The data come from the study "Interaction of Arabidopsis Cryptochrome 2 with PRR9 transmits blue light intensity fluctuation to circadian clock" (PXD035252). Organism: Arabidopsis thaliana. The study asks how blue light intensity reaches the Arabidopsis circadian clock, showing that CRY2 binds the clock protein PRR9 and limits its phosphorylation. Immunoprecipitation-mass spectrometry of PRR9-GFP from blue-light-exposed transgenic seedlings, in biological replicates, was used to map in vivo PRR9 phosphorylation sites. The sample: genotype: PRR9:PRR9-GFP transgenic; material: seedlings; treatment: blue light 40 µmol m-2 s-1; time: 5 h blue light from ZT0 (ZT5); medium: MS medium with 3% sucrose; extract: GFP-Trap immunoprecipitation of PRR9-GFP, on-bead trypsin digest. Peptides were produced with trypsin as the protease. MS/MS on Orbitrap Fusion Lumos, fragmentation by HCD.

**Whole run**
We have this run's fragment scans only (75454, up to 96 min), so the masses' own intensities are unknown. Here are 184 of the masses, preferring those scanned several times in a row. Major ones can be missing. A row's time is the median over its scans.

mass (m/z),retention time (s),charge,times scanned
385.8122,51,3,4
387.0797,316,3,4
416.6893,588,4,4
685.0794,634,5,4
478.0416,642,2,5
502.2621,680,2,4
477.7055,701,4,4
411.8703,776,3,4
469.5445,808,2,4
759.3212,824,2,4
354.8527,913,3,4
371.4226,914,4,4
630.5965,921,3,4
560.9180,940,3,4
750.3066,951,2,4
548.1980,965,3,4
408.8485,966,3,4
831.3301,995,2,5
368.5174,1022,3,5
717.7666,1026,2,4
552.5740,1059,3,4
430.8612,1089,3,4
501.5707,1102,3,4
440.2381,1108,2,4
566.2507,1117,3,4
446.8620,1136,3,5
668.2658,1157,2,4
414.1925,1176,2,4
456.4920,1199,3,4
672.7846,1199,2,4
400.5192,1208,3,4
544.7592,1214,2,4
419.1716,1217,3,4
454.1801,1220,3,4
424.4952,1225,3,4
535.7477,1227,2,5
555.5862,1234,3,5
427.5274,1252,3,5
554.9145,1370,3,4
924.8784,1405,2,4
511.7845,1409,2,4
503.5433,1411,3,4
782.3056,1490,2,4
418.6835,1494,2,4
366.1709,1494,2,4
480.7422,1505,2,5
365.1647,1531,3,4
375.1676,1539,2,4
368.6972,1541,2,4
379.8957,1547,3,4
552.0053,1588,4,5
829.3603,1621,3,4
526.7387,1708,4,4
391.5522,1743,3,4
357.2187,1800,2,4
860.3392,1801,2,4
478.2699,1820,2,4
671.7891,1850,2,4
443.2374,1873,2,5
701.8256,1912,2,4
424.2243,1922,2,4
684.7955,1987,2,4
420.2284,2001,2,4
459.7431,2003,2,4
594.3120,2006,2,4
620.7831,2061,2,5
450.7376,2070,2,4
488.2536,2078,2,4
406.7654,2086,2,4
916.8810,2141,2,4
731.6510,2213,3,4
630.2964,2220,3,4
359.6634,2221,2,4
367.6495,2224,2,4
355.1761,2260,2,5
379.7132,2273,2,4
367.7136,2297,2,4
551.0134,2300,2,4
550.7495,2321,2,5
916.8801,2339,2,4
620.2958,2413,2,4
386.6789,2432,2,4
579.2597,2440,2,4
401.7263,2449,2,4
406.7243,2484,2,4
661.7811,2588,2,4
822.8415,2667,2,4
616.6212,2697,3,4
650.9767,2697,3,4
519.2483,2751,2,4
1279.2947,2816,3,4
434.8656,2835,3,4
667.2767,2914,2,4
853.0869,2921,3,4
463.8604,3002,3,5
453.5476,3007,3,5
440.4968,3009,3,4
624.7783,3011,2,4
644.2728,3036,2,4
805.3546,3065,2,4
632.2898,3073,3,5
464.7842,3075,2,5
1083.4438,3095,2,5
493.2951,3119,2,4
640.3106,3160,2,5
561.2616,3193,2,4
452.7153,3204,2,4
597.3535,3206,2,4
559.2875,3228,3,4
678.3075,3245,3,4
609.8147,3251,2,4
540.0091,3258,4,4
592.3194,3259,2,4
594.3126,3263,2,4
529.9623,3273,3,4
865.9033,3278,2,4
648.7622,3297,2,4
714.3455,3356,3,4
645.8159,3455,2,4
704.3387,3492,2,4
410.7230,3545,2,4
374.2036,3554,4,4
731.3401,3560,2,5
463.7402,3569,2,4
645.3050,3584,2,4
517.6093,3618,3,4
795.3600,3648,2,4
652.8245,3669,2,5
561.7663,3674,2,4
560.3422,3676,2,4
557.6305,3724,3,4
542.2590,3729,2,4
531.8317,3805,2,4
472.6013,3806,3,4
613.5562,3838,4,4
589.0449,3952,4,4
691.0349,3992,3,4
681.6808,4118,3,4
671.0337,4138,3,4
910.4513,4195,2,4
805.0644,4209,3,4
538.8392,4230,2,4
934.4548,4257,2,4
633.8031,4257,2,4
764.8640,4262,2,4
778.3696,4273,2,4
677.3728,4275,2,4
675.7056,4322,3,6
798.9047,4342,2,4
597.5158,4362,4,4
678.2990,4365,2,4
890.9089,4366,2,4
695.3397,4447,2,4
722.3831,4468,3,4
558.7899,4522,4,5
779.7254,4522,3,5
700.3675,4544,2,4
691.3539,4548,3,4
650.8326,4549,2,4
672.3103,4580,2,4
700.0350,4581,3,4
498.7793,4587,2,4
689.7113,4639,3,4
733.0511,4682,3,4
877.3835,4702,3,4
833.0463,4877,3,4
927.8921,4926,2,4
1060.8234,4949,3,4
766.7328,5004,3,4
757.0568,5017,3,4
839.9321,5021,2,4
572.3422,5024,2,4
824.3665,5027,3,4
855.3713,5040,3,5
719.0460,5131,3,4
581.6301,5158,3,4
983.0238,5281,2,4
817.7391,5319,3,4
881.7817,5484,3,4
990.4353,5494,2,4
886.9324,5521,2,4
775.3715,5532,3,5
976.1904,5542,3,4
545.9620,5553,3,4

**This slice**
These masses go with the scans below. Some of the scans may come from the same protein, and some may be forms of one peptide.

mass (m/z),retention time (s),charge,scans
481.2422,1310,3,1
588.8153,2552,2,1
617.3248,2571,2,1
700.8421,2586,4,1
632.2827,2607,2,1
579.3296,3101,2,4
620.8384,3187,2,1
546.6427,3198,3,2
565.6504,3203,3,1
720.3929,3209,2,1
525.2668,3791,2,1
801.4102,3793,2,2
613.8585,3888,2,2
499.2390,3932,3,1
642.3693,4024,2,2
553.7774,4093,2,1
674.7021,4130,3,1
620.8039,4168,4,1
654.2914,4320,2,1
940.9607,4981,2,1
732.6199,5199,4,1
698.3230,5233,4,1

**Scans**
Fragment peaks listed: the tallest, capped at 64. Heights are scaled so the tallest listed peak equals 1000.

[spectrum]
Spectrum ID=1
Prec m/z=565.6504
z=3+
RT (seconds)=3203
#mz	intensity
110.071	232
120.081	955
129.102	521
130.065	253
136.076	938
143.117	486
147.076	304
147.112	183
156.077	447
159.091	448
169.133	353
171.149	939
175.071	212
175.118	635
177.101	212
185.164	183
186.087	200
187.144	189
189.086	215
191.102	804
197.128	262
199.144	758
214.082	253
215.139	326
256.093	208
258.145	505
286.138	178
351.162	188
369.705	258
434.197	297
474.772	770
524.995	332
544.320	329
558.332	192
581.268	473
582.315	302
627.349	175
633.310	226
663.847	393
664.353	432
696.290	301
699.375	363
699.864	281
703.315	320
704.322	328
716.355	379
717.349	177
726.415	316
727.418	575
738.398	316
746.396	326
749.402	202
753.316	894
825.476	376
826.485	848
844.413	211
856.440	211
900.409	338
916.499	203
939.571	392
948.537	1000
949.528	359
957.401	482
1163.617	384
Fragment assignments: 110.07 (imm. H), 136.08 (imm. Y), 171.15 (a(2)), 175.12 (y(1)), 199.14 (b(2)), 369.71 (y(5)++), 474.77 (y(7)++), 544.32 (y(4)), 582.32 (y(10)++), 663.85 (y(11)++), 664.35 (y(11)++ iso1), 699.38 (y(12)++), 738.40 (y(5)), 948.54 (y(7)), 1163.62 (y(10))
Match: VVVAYGGTPIH[Carbamidomethyl]QQLR (good, 90%)

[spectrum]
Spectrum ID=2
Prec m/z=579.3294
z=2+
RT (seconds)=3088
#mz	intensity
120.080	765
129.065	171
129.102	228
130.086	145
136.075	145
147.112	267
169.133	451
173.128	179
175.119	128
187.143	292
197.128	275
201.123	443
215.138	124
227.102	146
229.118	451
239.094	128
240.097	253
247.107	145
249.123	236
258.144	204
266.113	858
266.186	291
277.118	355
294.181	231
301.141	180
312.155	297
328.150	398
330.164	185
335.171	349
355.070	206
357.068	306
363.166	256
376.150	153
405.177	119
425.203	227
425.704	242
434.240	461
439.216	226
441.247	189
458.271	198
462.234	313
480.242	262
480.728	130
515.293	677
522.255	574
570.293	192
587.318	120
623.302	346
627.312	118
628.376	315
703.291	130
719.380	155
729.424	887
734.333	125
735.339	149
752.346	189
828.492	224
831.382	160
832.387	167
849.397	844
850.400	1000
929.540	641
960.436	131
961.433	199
Fragment assignments: 175.12 (y(1)), 201.12 (a(2)), 229.12 (b(2)), 312.16 (b(3)-H2O), 330.16 (b(3)), 441.25 (y(4)-NH3), 458.27 (y(4)), 515.29 (y(5)), 628.38 (y(6)), 729.42 (y(7)), 828.49 (y(8)), 929.54 (y(9))
Match: VETVTLGPSVR (firm, 99%)

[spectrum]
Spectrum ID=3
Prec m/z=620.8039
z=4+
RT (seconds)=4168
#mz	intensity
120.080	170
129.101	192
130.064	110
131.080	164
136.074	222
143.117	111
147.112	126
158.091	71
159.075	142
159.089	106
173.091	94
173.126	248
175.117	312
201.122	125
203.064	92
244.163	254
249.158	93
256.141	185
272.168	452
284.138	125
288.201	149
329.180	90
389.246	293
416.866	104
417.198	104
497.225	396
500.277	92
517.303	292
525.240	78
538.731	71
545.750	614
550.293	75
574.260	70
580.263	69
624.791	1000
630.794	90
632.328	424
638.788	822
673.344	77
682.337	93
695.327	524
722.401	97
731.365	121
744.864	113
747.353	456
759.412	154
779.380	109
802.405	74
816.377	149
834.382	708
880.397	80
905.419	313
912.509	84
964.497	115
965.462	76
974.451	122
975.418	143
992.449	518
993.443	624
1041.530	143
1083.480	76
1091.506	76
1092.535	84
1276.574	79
Fragment assignments: 120.08 (imm. F), 131.08 (internal SA-CO), 158.09 (y(1)-NH3), 159.08 (internal SA), 159.09 (imm. W), 173.13 (a(2)), 175.12 (y(1)), 201.12 (b(2)), 203.06 (internal SD), 256.14 (internal PW-CO), 284.14 (internal PW), 288.20 (y(2)), 329.18 (b(3)), 389.25 (y(3)), 497.23 (b(8)++), 500.28 (y(4)-NH3), 517.30 (y(4)), 545.75 (b(9)++), 632.33 (y(5)), 638.79 (b(10)++), 695.33 (b(11)++), 744.86 (b(12)++), 747.35 (y(6)), 779.38 (b(13)-H2O++), 816.38 (y(7)-H2O), 834.38 (y(7)), 905.42 (y(8)), 974.45 (y(9)-H2O), 992.45 (y(9)), 993.44 (b(8)), 1091.51 (y(10)), 1276.57 (b(10))
Match: TVQFHHENPWIVSASDDQTIR (firm, 99%)

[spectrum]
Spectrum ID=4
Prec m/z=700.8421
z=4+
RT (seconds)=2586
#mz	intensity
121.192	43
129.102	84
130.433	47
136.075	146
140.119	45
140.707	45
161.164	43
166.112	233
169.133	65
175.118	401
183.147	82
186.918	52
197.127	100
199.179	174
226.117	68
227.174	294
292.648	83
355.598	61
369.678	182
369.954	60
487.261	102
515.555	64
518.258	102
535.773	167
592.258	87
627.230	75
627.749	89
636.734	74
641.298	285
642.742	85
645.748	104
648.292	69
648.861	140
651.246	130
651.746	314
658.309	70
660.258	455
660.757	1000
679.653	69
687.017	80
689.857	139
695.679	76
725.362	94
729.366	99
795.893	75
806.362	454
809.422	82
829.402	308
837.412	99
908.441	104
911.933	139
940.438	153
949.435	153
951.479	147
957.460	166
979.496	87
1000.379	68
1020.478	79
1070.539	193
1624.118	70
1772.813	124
Fragment assignments: 136.08 (imm. Y), 175.12 (y(1)), 226.12 (internal PAG), 369.68 (b(6)++), 487.26 (y(5)), 641.30 (b(5)), 729.37 (y(8)), 806.36 (y(16)++), 809.42 (a(7)), 837.41 (b(7)), 908.44 (b(8)), 949.44 (y(10)), 979.50 (b(9)), 1020.48 (y(11))
Match: [Carbamidomethyl]-NRPSEPVAAPLPQNDHAGYGGQPAGSR (speculative, 30%)

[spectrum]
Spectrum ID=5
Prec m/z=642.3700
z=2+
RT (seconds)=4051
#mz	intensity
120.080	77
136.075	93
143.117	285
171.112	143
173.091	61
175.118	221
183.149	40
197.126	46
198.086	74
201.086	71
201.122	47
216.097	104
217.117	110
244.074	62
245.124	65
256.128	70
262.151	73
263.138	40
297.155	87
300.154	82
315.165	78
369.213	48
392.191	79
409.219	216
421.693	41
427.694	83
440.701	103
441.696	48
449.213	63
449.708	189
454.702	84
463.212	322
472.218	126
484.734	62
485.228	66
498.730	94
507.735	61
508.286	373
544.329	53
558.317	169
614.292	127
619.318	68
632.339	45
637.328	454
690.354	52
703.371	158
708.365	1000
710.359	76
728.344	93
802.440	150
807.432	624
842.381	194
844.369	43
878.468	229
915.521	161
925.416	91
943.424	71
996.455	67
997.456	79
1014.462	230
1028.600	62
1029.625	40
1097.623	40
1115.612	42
Fragment assignments: 175.12 (y(1)), 256.13 (b(2)), 369.21 (b(3)), 632.34 (y(6)), 703.37 (y(7)), 802.44 (y(8)), 915.52 (y(9)), 1028.60 (y(10))
Match: [Carbamidomethyl]-TPILVATDVAAR (speculative, 35%)

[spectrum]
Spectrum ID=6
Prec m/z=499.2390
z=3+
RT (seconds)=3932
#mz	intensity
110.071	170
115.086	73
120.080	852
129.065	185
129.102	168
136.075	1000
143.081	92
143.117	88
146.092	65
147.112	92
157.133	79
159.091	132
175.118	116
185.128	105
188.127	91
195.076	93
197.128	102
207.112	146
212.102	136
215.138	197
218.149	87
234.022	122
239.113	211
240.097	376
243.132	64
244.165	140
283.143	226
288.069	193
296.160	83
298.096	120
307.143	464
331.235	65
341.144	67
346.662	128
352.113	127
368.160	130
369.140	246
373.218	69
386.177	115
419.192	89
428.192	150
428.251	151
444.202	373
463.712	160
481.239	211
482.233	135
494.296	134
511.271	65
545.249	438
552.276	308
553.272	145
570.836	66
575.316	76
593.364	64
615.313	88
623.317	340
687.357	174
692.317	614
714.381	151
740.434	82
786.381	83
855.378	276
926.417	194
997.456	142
Fragment assignments: 110.07 (imm. H), 115.09 (internal AA-CO), 120.08 (imm. F), 129.10 (y(1)-H2O), 136.08 (imm. Y), 143.08 (internal AA), 147.11 (y(1)), 157.13 (internal LA-CO), 185.13 (internal LA), 215.14 (internal EL-CO), 239.11 (b(2)-H2O), 240.10 (b(2)-NH3), 243.13 (internal EL), 298.10 (internal HC[Carbamidomethyl]), 307.14 (y(2)), 346.66 (y(5)++), 368.16 (b(3)-H2O), 369.14 (b(3)-NH3), 419.19 (y(6)-H2O++), 428.19 (y(6)++), 444.20 (y(3)), 463.71 (y(7)++), 481.24 (b(4)-H2O), 545.25 (y(4)), 552.28 (b(5)-H2O), 623.32 (b(6)-H2O), 692.32 (y(5)), 786.38 (b(7)-H2O), 855.38 (y(6)), 926.42 (y(7)), 997.46 (y(8))
Match: QQELAAYFTHC[Carbamidomethyl]K (firm, 99%)

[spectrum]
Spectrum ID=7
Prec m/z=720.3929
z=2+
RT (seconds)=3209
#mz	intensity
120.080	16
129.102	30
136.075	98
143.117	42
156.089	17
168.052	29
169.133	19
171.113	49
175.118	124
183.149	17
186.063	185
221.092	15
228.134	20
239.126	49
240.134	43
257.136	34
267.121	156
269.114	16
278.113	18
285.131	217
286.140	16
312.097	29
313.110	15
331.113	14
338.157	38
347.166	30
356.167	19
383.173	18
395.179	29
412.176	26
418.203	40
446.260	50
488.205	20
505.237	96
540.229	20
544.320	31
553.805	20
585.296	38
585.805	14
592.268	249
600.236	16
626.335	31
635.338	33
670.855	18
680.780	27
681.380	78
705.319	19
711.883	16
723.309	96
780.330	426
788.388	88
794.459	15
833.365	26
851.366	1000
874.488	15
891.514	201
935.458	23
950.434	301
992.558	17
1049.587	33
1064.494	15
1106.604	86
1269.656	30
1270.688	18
Fragment assignments: 136.08 (imm. Y), 143.12 (a(2)), 171.11 (b(2)), 175.12 (y(1)), 278.11 (internal YGG), 446.26 (y(7)++), 544.32 (y(4)), 553.81 (y(10)++), 626.34 (y(11)-H2O++), 635.34 (y(11)++), 670.86 (y(12)++), 681.38 (y(5)), 711.88 (prec-NH3++), 794.46 (y(6)), 874.49 (y(7)-NH3), 891.51 (y(7)), 992.56 (y(8)), 1049.59 (y(9)), 1106.60 (y(10)), 1269.66 (y(11))
Match: VAYGGTPIHQQLR (firm, 99%)

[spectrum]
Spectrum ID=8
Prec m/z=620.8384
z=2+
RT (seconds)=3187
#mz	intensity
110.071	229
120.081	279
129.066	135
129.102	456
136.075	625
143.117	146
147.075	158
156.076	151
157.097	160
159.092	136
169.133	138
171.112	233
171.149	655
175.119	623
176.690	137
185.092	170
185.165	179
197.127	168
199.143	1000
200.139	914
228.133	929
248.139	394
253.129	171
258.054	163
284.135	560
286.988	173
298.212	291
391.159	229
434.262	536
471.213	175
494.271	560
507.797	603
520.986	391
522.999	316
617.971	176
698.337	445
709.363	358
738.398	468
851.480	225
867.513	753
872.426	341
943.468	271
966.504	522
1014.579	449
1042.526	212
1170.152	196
Compared with scan 1, this peptide measures about 454.27 Da lighter. Shared peaks include that scan's b(2). Moved by the same mass: scan 1's y(5) to 284.14 (y(2) here), y(7) to 494.27 (y(4) here), y(10) to 709.36 (y(7) here).
Fragment assignments: 110.07 (imm. H), 129.07 (y(1)-H2O), 136.08 (imm. Y), 147.08 (y(1)), 171.15 (a(2)), 199.14 (b(2)), 284.14 (y(2)), 298.21 (b(3)), 494.27 (y(4)), 709.36 (y(7)), 872.43 (y(8)), 943.47 (y(9)), 1042.53 (y(10))
Match: VVVAYGGTPIHQ (firm, 99%)

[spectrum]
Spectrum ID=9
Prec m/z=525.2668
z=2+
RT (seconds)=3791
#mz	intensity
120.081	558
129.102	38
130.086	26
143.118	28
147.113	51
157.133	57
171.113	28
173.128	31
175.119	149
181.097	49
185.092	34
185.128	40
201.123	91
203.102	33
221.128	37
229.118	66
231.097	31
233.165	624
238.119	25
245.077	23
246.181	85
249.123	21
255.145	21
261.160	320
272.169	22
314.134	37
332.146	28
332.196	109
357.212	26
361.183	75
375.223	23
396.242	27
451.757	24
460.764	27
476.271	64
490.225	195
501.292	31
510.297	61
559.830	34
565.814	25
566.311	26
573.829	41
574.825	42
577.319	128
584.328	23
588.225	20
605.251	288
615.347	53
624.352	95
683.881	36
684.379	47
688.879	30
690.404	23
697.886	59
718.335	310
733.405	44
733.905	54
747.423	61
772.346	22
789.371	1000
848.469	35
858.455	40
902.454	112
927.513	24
Fragment assignments: 120.08 (imm. F), 157.13 (internal LA-CO), 175.12 (y(1)), 185.13 (internal LA), 201.12 (internal LD-CO), 229.12 (internal LD), 233.17 (a(2)), 245.08 (internal DE), 261.16 (b(2)), 332.20 (b(3)), 361.18 (y(3)), 490.23 (y(4)), 588.23 (y(5)-NH3), 605.25 (y(5)), 718.34 (y(6)), 772.35 (y(7)-NH3), 789.37 (y(7)), 902.45 (y(8))
Match: FLALDEADR (firm, 99%)

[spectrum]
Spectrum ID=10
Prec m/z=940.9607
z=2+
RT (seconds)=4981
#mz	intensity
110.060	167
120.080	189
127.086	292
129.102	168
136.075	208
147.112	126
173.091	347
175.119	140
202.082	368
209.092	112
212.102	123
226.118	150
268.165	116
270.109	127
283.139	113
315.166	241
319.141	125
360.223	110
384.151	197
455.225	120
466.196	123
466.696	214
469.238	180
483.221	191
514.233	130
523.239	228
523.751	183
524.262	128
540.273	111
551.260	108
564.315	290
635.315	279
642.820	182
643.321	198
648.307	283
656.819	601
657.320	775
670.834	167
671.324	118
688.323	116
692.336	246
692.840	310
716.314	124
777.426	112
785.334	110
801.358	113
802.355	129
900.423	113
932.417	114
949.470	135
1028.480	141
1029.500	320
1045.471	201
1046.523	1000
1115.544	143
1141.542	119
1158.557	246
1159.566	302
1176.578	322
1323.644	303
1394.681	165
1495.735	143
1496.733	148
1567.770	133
Fragment assignments: 120.08 (imm. F), 175.12 (y(1)), 202.08 (b(2)), 315.17 (b(3)), 469.24 (b(5)-H2O), 540.27 (b(6)-H2O), 1029.50 (y(9)), 1158.56 (y(10)-H2O), 1159.57 (y(10)-NH3), 1176.58 (y(10)), 1323.64 (y(11)), 1394.68 (y(12)), 1495.74 (y(13)), 1496.73 (y(13) iso1)
Match: [Carbamidomethyl]-SGIATAFFNENNAQLAR (speculative, 30%)

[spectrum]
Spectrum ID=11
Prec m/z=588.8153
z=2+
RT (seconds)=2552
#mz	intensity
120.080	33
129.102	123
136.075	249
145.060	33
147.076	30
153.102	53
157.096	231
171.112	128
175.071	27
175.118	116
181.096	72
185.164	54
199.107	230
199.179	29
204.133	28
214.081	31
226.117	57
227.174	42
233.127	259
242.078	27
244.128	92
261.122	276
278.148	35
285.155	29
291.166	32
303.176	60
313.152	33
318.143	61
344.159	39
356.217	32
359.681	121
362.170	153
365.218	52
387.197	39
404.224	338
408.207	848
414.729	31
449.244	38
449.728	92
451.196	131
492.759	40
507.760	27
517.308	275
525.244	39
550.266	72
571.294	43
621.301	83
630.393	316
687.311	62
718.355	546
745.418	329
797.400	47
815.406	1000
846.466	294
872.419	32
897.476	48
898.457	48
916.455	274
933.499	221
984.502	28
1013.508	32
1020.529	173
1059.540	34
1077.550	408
Fragment assignments: 129.10 (a(2)), 157.10 (b(2)), 175.12 (y(1)), 226.12 (b(3)-H2O), 244.13 (b(3)), 303.18 (y(2)), 313.15 (b(4)-H2O), 387.20 (y(3)-NH3), 404.22 (y(3)), 414.73 (y(7)-H2O++), 517.31 (y(4)), 630.39 (y(5)), 745.42 (y(6)), 846.47 (y(7)), 933.50 (y(8)), 984.50 (b(10)-H2O), 1020.53 (y(9)), 1059.54 (y(10)-H2O), 1077.55 (y(10))
Match: VGSSTDLITQR (firm, 99%)
Probably mixed in: YPTPPAVC[Carbamidomethyl]SGK, 2+, precursor 588.79. Ions: 204.13 (y(2)), 261.12 (b(2)), 291.17 (y(3)), 362.17 (b(3)), 451.20 (y(4)), 550.27 (y(5)), 621.30 (y(6)), 718.36 (y(7)), 815.41 (y(8)), 916.46 (y(9)), 1013.51 (y(10))

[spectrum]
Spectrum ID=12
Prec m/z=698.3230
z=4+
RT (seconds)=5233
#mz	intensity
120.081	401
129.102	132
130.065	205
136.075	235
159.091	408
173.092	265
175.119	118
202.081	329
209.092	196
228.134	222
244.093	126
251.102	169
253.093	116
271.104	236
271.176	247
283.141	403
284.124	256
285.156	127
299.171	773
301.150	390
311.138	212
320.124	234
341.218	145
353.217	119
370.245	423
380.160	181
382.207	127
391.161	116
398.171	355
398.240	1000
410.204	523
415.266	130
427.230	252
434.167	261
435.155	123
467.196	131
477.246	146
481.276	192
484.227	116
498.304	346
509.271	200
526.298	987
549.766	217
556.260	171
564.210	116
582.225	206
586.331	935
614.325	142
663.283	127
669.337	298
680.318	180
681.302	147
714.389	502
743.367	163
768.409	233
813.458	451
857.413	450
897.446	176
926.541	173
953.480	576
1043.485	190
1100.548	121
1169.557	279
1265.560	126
Fragment assignments: 120.08 (imm. F), 159.09 (imm. W), 175.12 (y(1)), 467.20 (y(4)-NH3), 477.25 (y(9)++), 484.23 (y(4)), 586.33 (a(6)), 614.33 (b(6)), 743.37 (b(7)), 857.41 (b(8)), 953.48 (y(9)), 1043.49 (b(9)), 1100.55 (y(10))
Match: RGADTLENWLC[Carbamidomethyl]MNEFPATSIHGDR (good, 90%)

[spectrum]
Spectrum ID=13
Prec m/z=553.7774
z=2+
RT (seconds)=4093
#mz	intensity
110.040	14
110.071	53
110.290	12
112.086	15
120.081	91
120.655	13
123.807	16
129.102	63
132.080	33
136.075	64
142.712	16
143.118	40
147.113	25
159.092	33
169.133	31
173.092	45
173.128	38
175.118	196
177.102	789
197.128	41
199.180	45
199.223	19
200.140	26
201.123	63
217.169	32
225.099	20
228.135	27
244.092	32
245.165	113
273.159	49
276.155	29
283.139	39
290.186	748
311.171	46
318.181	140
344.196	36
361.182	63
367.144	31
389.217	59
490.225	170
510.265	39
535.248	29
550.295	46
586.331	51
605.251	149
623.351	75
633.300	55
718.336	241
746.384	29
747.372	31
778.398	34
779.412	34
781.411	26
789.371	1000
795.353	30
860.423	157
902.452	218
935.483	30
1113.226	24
Compared with scan 9, this peptide measures about 57.02 Da heavier. The peaks in common include scan 9's y(1), y(3), y(4), y(5), y(6), y(7) and y(8). Shifted by that mass: that scan's b(2) to 318.18, b(3) to 389.22.
Fragment assignments: 112.09 (imm. R-NH3), 120.08 (imm. F), 175.12 (y(1)), 177.10 (a(1)), 290.19 (a(2)), 318.18 (b(2)), 361.18 (y(3)), 389.22 (b(3)), 490.23 (y(4)), 605.25 (y(5)), 718.34 (y(6)), 789.37 (y(7)), 902.45 (y(8))
Match: [Carbamidomethyl]-FLALDEADR (good, 85%)

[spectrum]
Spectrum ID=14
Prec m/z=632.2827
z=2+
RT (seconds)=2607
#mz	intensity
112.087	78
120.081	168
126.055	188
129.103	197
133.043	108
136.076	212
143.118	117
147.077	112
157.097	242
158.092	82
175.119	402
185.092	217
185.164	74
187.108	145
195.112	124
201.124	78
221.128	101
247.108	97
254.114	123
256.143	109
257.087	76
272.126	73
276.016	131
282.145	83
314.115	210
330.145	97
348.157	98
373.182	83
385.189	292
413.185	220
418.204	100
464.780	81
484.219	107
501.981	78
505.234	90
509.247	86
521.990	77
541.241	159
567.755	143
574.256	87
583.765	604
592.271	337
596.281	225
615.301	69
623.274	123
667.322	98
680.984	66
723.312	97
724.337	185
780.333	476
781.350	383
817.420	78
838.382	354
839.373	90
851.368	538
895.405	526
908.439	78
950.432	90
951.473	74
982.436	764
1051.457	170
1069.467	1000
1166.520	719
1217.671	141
Fragment assignments: 112.09 (imm. R-NH3), 136.08 (imm. Y), 157.10 (internal PS-CO), 158.09 (y(1)-NH3), 175.12 (y(1)), 185.09 (internal PS), 195.11 (b(2)), 254.11 (internal PSS-H2O), 272.13 (internal PSS), 282.15 (b(3)), 509.25 (y(5)), 583.77 (y(14)++), 596.28 (y(6)), 667.32 (y(7)), 724.34 (y(8)), 838.38 (y(10)), 851.37 (b(12)-H2O), 895.41 (y(11)), 982.44 (y(12)), 1051.46 (y(13)-H2O), 1069.47 (y(13)), 1166.52 (y(14))
Match: PPSSGGGGASGGGYR (good, 90%)

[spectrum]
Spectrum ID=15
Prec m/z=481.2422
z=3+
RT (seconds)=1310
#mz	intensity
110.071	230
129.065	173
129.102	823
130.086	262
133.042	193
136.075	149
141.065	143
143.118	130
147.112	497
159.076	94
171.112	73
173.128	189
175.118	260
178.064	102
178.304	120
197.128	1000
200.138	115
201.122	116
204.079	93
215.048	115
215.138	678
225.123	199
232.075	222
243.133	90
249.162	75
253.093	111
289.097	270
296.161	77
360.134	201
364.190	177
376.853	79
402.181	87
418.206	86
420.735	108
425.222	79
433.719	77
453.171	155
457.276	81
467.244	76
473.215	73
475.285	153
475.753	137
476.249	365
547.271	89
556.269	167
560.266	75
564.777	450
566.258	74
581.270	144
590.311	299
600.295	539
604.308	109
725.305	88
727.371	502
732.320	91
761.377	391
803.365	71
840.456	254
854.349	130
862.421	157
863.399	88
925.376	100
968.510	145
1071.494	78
Fragment assignments: 110.07 (imm. H), 129.10 (y(1)-H2O), 130.09 (y(1)-NH3), 133.04 (imm. C(cam)), 147.11 (y(1)), 200.14 (internal AK), 204.08 (internal AC[Carbamidomethyl]-CO), 215.14 (a(2)), 225.12 (b(2)-H2O), 232.08 (internal AC[Carbamidomethyl]), 243.13 (b(2)), 253.09 (internal HD), 289.10 (internal C[Carbamidomethyl]Q), 296.16 (b(3)-H2O), 360.13 (internal AC[Carbamidomethyl]Q), 364.19 (y(6)++), 376.85 (y(9)+++), 402.18 (internal C[Carbamidomethyl]QI), 420.74 (y(7)++), 453.17 (internal HDEA), 457.28 (y(4)-H2O), 473.22 (internal LAC[Carbamidomethyl]Q), 475.29 (y(4)), 475.75 (y(8)-H2O++), 476.25 (y(8)-NH3++), 556.27 (y(9)-NH3++), 564.78 (y(9)++), 590.31 (y(5)), 600.30 (y(10)++), 727.37 (y(6)), 840.46 (y(7)), 968.51 (y(8))
Match: ELAC[Carbamidomethyl]QIHDEAKK (firm, 99%)

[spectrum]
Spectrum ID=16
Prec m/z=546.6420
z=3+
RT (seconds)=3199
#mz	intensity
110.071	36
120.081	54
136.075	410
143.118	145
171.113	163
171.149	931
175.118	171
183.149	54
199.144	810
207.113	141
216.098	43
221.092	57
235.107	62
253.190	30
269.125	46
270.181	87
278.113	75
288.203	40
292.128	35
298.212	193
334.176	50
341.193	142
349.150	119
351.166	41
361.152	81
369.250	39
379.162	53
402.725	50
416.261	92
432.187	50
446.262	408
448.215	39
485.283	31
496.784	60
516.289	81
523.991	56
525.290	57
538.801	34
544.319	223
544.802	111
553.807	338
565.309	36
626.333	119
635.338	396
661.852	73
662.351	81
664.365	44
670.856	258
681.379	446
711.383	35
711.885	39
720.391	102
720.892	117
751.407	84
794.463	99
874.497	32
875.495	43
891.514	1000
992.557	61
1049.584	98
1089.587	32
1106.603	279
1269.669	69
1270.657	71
Compared with scan 1, the neutral mass is about 57.03 Da lighter. The peaks in common include that scan's b(2), y(1) and y(4). Moved by the same mass, divided by the ion's charge: scan 1's y(5) to 681.38, y(5)++ to 341.19, y(7) to 891.51, y(7)++ to 446.26, y(10) to 1106.60.
Fragment assignments: 110.07 (imm. H), 136.08 (imm. Y), 143.12 (internal VA-CO), 171.11 (internal VA), 171.15 (a(2)), 175.12 (y(1)), 199.14 (b(2)), 207.11 (internal AY-CO), 216.10 (internal GGT), 221.09 (internal YG), 235.11 (internal AY), 270.18 (internal VVA), 278.11 (internal YGG), 288.20 (y(2)), 292.13 (internal AYG), 298.21 (b(3)), 334.18 (internal VAY), 341.19 (y(5)++), 349.15 (internal AYGG), 369.25 (b(4)), 379.16 (internal YGGT), 416.26 (y(3)), 446.26 (y(7)++), 496.78 (y(8)++), 516.29 (y(9)-H2O++), 525.29 (y(9)++), 538.80 (b(11)-H2O++), 544.32 (y(4)), 544.80 (y(10)-H2O++), 553.81 (y(10)++), 626.33 (y(11)-H2O++), 635.34 (y(11)++), 661.85 (y(12)-H2O++), 662.35 (y(12)-H2O++ iso1), 670.86 (y(12)++), 681.38 (y(5)), 711.38 (y(13)-H2O++), 711.89 (y(13)-H2O++ iso1), 720.39 (y(13)++), 720.89 (y(13)++ iso1), 794.46 (y(6)), 891.51 (y(7)), 992.56 (y(8)), 1049.58 (y(9)), 1089.59 (y(10)-NH3), 1106.60 (y(10)), 1269.67 (y(11))
Match: VVVAYGGTPIHQQLR (firm, 99%)

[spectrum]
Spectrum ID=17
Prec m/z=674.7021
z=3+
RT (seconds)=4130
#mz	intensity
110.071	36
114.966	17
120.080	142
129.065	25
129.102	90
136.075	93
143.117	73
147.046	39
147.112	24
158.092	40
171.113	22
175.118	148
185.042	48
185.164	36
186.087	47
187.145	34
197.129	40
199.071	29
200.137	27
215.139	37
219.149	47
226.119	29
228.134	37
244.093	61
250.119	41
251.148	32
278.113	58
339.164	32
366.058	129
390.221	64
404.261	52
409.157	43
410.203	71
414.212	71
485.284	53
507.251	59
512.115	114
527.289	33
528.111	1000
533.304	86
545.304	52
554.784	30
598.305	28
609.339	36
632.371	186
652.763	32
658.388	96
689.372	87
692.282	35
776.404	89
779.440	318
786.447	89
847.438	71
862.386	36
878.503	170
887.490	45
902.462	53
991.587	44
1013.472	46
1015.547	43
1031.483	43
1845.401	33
Fragment assignments: 120.08 (imm. F), 158.09 (y(1)-NH3), 175.12 (y(1)), 390.22 (y(6)++), 404.26 (y(3)), 507.25 (b(9)-H2O++), 533.30 (y(4)), 632.37 (y(5)), 779.44 (y(6)), 878.50 (y(7)), 887.49 (y(15)-H2O++), 991.59 (y(8)), 1013.47 (b(9)-H2O), 1031.48 (b(9))
Match: ETQDKQSLTLVFVETKR (good, 90%)

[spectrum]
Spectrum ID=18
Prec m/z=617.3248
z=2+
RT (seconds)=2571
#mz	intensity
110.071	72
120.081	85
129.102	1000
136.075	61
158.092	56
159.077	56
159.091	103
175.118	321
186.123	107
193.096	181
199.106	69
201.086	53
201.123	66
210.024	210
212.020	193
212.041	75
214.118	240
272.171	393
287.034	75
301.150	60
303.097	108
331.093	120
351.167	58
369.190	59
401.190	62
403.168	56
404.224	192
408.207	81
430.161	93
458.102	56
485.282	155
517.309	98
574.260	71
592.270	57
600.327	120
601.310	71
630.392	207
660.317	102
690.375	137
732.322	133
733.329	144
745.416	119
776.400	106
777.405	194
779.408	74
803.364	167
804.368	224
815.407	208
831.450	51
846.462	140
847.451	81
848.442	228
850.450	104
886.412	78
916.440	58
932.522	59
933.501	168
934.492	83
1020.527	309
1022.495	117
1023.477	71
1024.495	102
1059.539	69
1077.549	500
Compared with scan 11, this peptide measures about 57.02 Da heavier. Recurring here: scan 11's y(3), y(4), y(5), y(6), y(7), y(8), y(9) and y(10). Shifted by that mass: that scan's b(2) to 214.12, b(3) to 301.15.
Fragment assignments: 129.10 (a(1)), 158.09 (y(1)-NH3), 175.12 (y(1)), 186.12 (a(2)), 214.12 (b(2)), 301.15 (b(3)), 404.22 (y(3)), 517.31 (y(4)), 630.39 (y(5)), 745.42 (y(6)), 846.46 (y(7)), 933.50 (y(8)), 1020.53 (y(9)), 1059.54 (b(10)), 1077.55 (y(10))
Match: [Carbamidomethyl]-VGSSTDLITQR (good, 85%)

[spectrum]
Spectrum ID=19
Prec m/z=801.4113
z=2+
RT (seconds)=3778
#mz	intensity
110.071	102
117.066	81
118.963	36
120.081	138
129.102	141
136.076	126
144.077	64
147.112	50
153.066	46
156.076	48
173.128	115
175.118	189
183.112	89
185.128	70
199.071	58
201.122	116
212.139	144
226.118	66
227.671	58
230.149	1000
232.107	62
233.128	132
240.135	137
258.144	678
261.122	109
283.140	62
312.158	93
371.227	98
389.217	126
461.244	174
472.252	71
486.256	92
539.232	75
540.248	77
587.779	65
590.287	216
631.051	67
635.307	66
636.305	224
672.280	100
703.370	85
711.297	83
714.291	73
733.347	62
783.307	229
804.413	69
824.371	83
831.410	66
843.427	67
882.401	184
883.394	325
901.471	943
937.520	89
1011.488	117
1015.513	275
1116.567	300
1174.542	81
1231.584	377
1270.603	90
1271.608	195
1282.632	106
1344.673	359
Fragment assignments: 117.07 (a(1)), 175.12 (y(1)), 230.15 (a(2)), 240.14 (b(2)-H2O), 258.14 (b(2)), 371.23 (b(3)), 461.24 (y(4)), 486.26 (b(4)), 590.29 (y(5)), 703.37 (y(6)), 804.41 (y(7)), 901.47 (y(8)), 1015.51 (y(9)), 1116.57 (y(10)), 1231.58 (y(11)), 1344.67 (y(12))
Match: [Carbamidomethyl]-SLLDTNPTIESQAR (fair, 70%)

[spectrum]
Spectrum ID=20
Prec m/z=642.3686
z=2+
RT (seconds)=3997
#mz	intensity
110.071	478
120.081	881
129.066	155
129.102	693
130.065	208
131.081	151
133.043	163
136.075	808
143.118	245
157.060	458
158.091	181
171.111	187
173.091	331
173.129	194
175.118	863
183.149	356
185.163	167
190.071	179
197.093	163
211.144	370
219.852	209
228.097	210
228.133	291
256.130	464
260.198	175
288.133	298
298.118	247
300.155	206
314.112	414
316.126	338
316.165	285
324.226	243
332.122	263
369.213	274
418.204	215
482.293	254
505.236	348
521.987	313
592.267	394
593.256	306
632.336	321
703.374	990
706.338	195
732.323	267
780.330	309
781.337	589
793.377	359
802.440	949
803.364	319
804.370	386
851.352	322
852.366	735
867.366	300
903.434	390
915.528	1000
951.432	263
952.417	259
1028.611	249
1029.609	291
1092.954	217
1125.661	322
Fragment assignments: 131.08 (a(1)), 158.09 (y(1)-NH3), 175.12 (y(1)), 228.13 (a(2)), 256.13 (b(2)), 324.23 (internal PIL), 369.21 (b(3)), 482.29 (b(4)), 632.34 (y(6)), 703.37 (y(7)), 802.44 (y(8)), 915.53 (y(9)), 1028.61 (y(10)), 1029.61 (y(10) iso1), 1125.66 (y(11))
Match: [Carbamidomethyl]-TPILVATDVAAR (fair, 75%)

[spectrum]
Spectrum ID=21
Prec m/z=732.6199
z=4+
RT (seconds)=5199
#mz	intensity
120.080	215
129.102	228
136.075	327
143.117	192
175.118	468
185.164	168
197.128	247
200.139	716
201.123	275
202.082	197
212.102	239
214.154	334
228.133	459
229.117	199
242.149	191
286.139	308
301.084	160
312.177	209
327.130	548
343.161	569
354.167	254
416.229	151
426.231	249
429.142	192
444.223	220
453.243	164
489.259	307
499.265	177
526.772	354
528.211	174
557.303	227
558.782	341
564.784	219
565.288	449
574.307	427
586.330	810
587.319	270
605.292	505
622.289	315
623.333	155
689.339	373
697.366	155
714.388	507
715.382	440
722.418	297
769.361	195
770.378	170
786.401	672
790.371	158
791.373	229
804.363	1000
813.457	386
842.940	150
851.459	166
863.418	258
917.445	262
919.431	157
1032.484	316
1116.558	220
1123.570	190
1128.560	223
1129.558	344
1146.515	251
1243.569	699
Fragment assignments: 120.08 (imm. F), 136.08 (imm. Y), 175.12 (y(1)), 200.14 (a(2)), 228.13 (b(2)), 312.18 (y(2)), 327.13 (internal PND), 343.16 (b(3)), 499.27 (b(9)++), 574.31 (y(4)), 622.29 (y(10)++), 689.34 (y(5)), 786.40 (b(14)++), 804.36 (y(6)), 842.94 (b(15)++), 917.45 (y(7)), 1146.52 (y(9)), 1243.57 (y(10))
Match: [Carbamidomethyl]-GLDIPHVAHVVNFDLPNDIDDYVHR (speculative, 30%)

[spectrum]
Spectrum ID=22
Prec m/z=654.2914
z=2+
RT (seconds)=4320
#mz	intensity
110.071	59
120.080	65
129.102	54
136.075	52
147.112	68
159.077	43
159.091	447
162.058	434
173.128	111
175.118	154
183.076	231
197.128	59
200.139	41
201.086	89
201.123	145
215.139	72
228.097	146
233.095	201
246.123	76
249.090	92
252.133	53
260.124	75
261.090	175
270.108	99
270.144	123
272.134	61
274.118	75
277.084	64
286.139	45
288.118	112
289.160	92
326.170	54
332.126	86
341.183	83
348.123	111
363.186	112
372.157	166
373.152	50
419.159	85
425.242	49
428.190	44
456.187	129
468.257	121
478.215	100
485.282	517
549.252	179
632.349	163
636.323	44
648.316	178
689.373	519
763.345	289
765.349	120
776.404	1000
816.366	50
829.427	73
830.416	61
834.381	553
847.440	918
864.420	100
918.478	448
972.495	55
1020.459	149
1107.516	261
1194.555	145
Fragment assignments: 129.10 (y(1)-H2O), 147.11 (y(1)), 159.09 (imm. W), 183.08 (b(2)-H2O), 201.09 (b(2)), 260.12 (a(3)), 270.11 (b(3)-H2O), 286.14 (internal ADV), 288.12 (b(3)), 363.19 (y(3)), 373.15 (internal WAD), 456.19 (b(4)-H2O), 478.22 (y(4)), 549.25 (y(5)), 648.32 (y(6)), 763.35 (y(7)), 816.37 (y(8)-H2O), 834.38 (y(8)), 1020.46 (y(9))
Match: [Acetyl]-SASWADVADSEK (firm, 99%)

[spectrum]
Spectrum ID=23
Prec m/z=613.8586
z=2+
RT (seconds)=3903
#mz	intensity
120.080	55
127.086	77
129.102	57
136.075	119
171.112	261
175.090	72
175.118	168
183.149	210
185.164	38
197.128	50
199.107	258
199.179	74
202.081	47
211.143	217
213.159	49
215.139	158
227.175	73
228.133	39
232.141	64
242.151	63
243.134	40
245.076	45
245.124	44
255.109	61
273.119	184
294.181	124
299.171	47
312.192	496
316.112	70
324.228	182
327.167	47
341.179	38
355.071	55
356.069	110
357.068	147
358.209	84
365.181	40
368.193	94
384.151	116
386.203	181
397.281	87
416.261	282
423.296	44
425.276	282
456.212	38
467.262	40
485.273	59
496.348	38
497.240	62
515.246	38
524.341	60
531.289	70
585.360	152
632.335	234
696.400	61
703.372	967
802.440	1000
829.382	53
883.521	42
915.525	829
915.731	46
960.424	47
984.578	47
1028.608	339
Fragment assignments: 171.11 (a(2)), 175.12 (y(1)), 183.15 (internal PI-CO), 185.16 (internal LV-CO), 199.11 (b(2)), 199.18 (internal IL-CO), 211.14 (internal PI), 213.16 (internal LV), 227.18 (internal IL), 242.15 (internal VAA), 294.18 (b(3)-H2O), 312.19 (b(3)), 324.23 (internal PIL), 397.28 (a(4)), 416.26 (y(4)), 423.30 (internal PILV), 425.28 (b(4)), 496.35 (a(5)), 524.34 (b(5)), 531.29 (y(5)), 632.34 (y(6)), 703.37 (y(7)), 802.44 (y(8)), 915.53 (y(9)), 1028.61 (y(10))
Match: TPILVATDVAAR (firm, 99%)

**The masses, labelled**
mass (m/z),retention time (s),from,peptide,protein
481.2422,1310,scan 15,ELAC[Carbamidomethyl]QIHDEAKK,RH11
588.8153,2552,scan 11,VGSSTDLITQR,RH11
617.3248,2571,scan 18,[Carbamidomethyl]-VGSSTDLITQR,RH11
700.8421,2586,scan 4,[Carbamidomethyl]-NRPSEPVAAPLPQNDHAGYGGQPAGSR (only a guess),"RH11, if the peptide is right"
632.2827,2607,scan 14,PPSSGGGGASGGGYR,RH11
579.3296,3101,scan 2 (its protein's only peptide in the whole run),VETVTLGPSVR,RPS14B (rests on one peptide)
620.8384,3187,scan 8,VVVAYGGTPIHQ,RH11
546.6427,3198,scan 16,VVVAYGGTPIHQQLR,RH11
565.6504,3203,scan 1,VVVAYGGTPIH[Carbamidomethyl]QQLR,RH11
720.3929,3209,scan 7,VAYGGTPIHQQLR,RH11
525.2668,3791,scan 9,FLALDEADR,RH11 (or a close relative)
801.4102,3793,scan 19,[Carbamidomethyl]-SLLDTNPTIESQAR (uncertain),"At2g21390, if the peptide is right"
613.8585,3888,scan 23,TPILVATDVAAR,RH11 (or a close relative)
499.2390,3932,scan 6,QQELAAYFTHC[Carbamidomethyl]K,At2g21390
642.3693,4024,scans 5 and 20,[Carbamidomethyl]-TPILVATDVAAR (uncertain),"RH11 (or a close relative), if the peptide is right"
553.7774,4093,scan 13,[Carbamidomethyl]-FLALDEADR,RH11 (or a close relative)
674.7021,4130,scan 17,ETQDKQSLTLVFVETKR,RH11
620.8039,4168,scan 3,TVQFHHENPWIVSASDDQTIR,At2g21390
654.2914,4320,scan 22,[Acetyl]-SASWADVADSEK,RH11
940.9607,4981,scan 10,[Carbamidomethyl]-SGIATAFFNENNAQLAR (only a guess),"RH11, if the peptide is right"
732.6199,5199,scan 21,[Carbamidomethyl]-GLDIPHVAHVVNFDLPNDIDDYVHR (only a guess),"RH11 (or a close relative), if the peptide is right"
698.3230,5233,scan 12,RGADTLENWLC[Carbamidomethyl]MNEFPATSIHGDR,RH11

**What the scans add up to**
- Scans 1, 7, 8, 9, 11, 12, 13, 14, 15, 16, 17, 18, 22 and 23: 11 peptides of DEAD-box ATP-dependent RNA helicase 11 (RH11, Q8LA13). These scans cover residues 2-13, 58-72, 240-251, 260-274, 306-314, 371-381, 403-442 and 459-470 of its 612 residues. 2 of the peptides could also come from a close relative. Scans 4, 5, 10, 20 and 21 may belong here too.
- Scans 3 and 6: 2 peptides of Coatomer subunit alpha-2 (At2g21390, Q9SJT9). These scans cover residues 98-118 and 1077-1088 of its 1218 residues. Scan 19 may belong here too.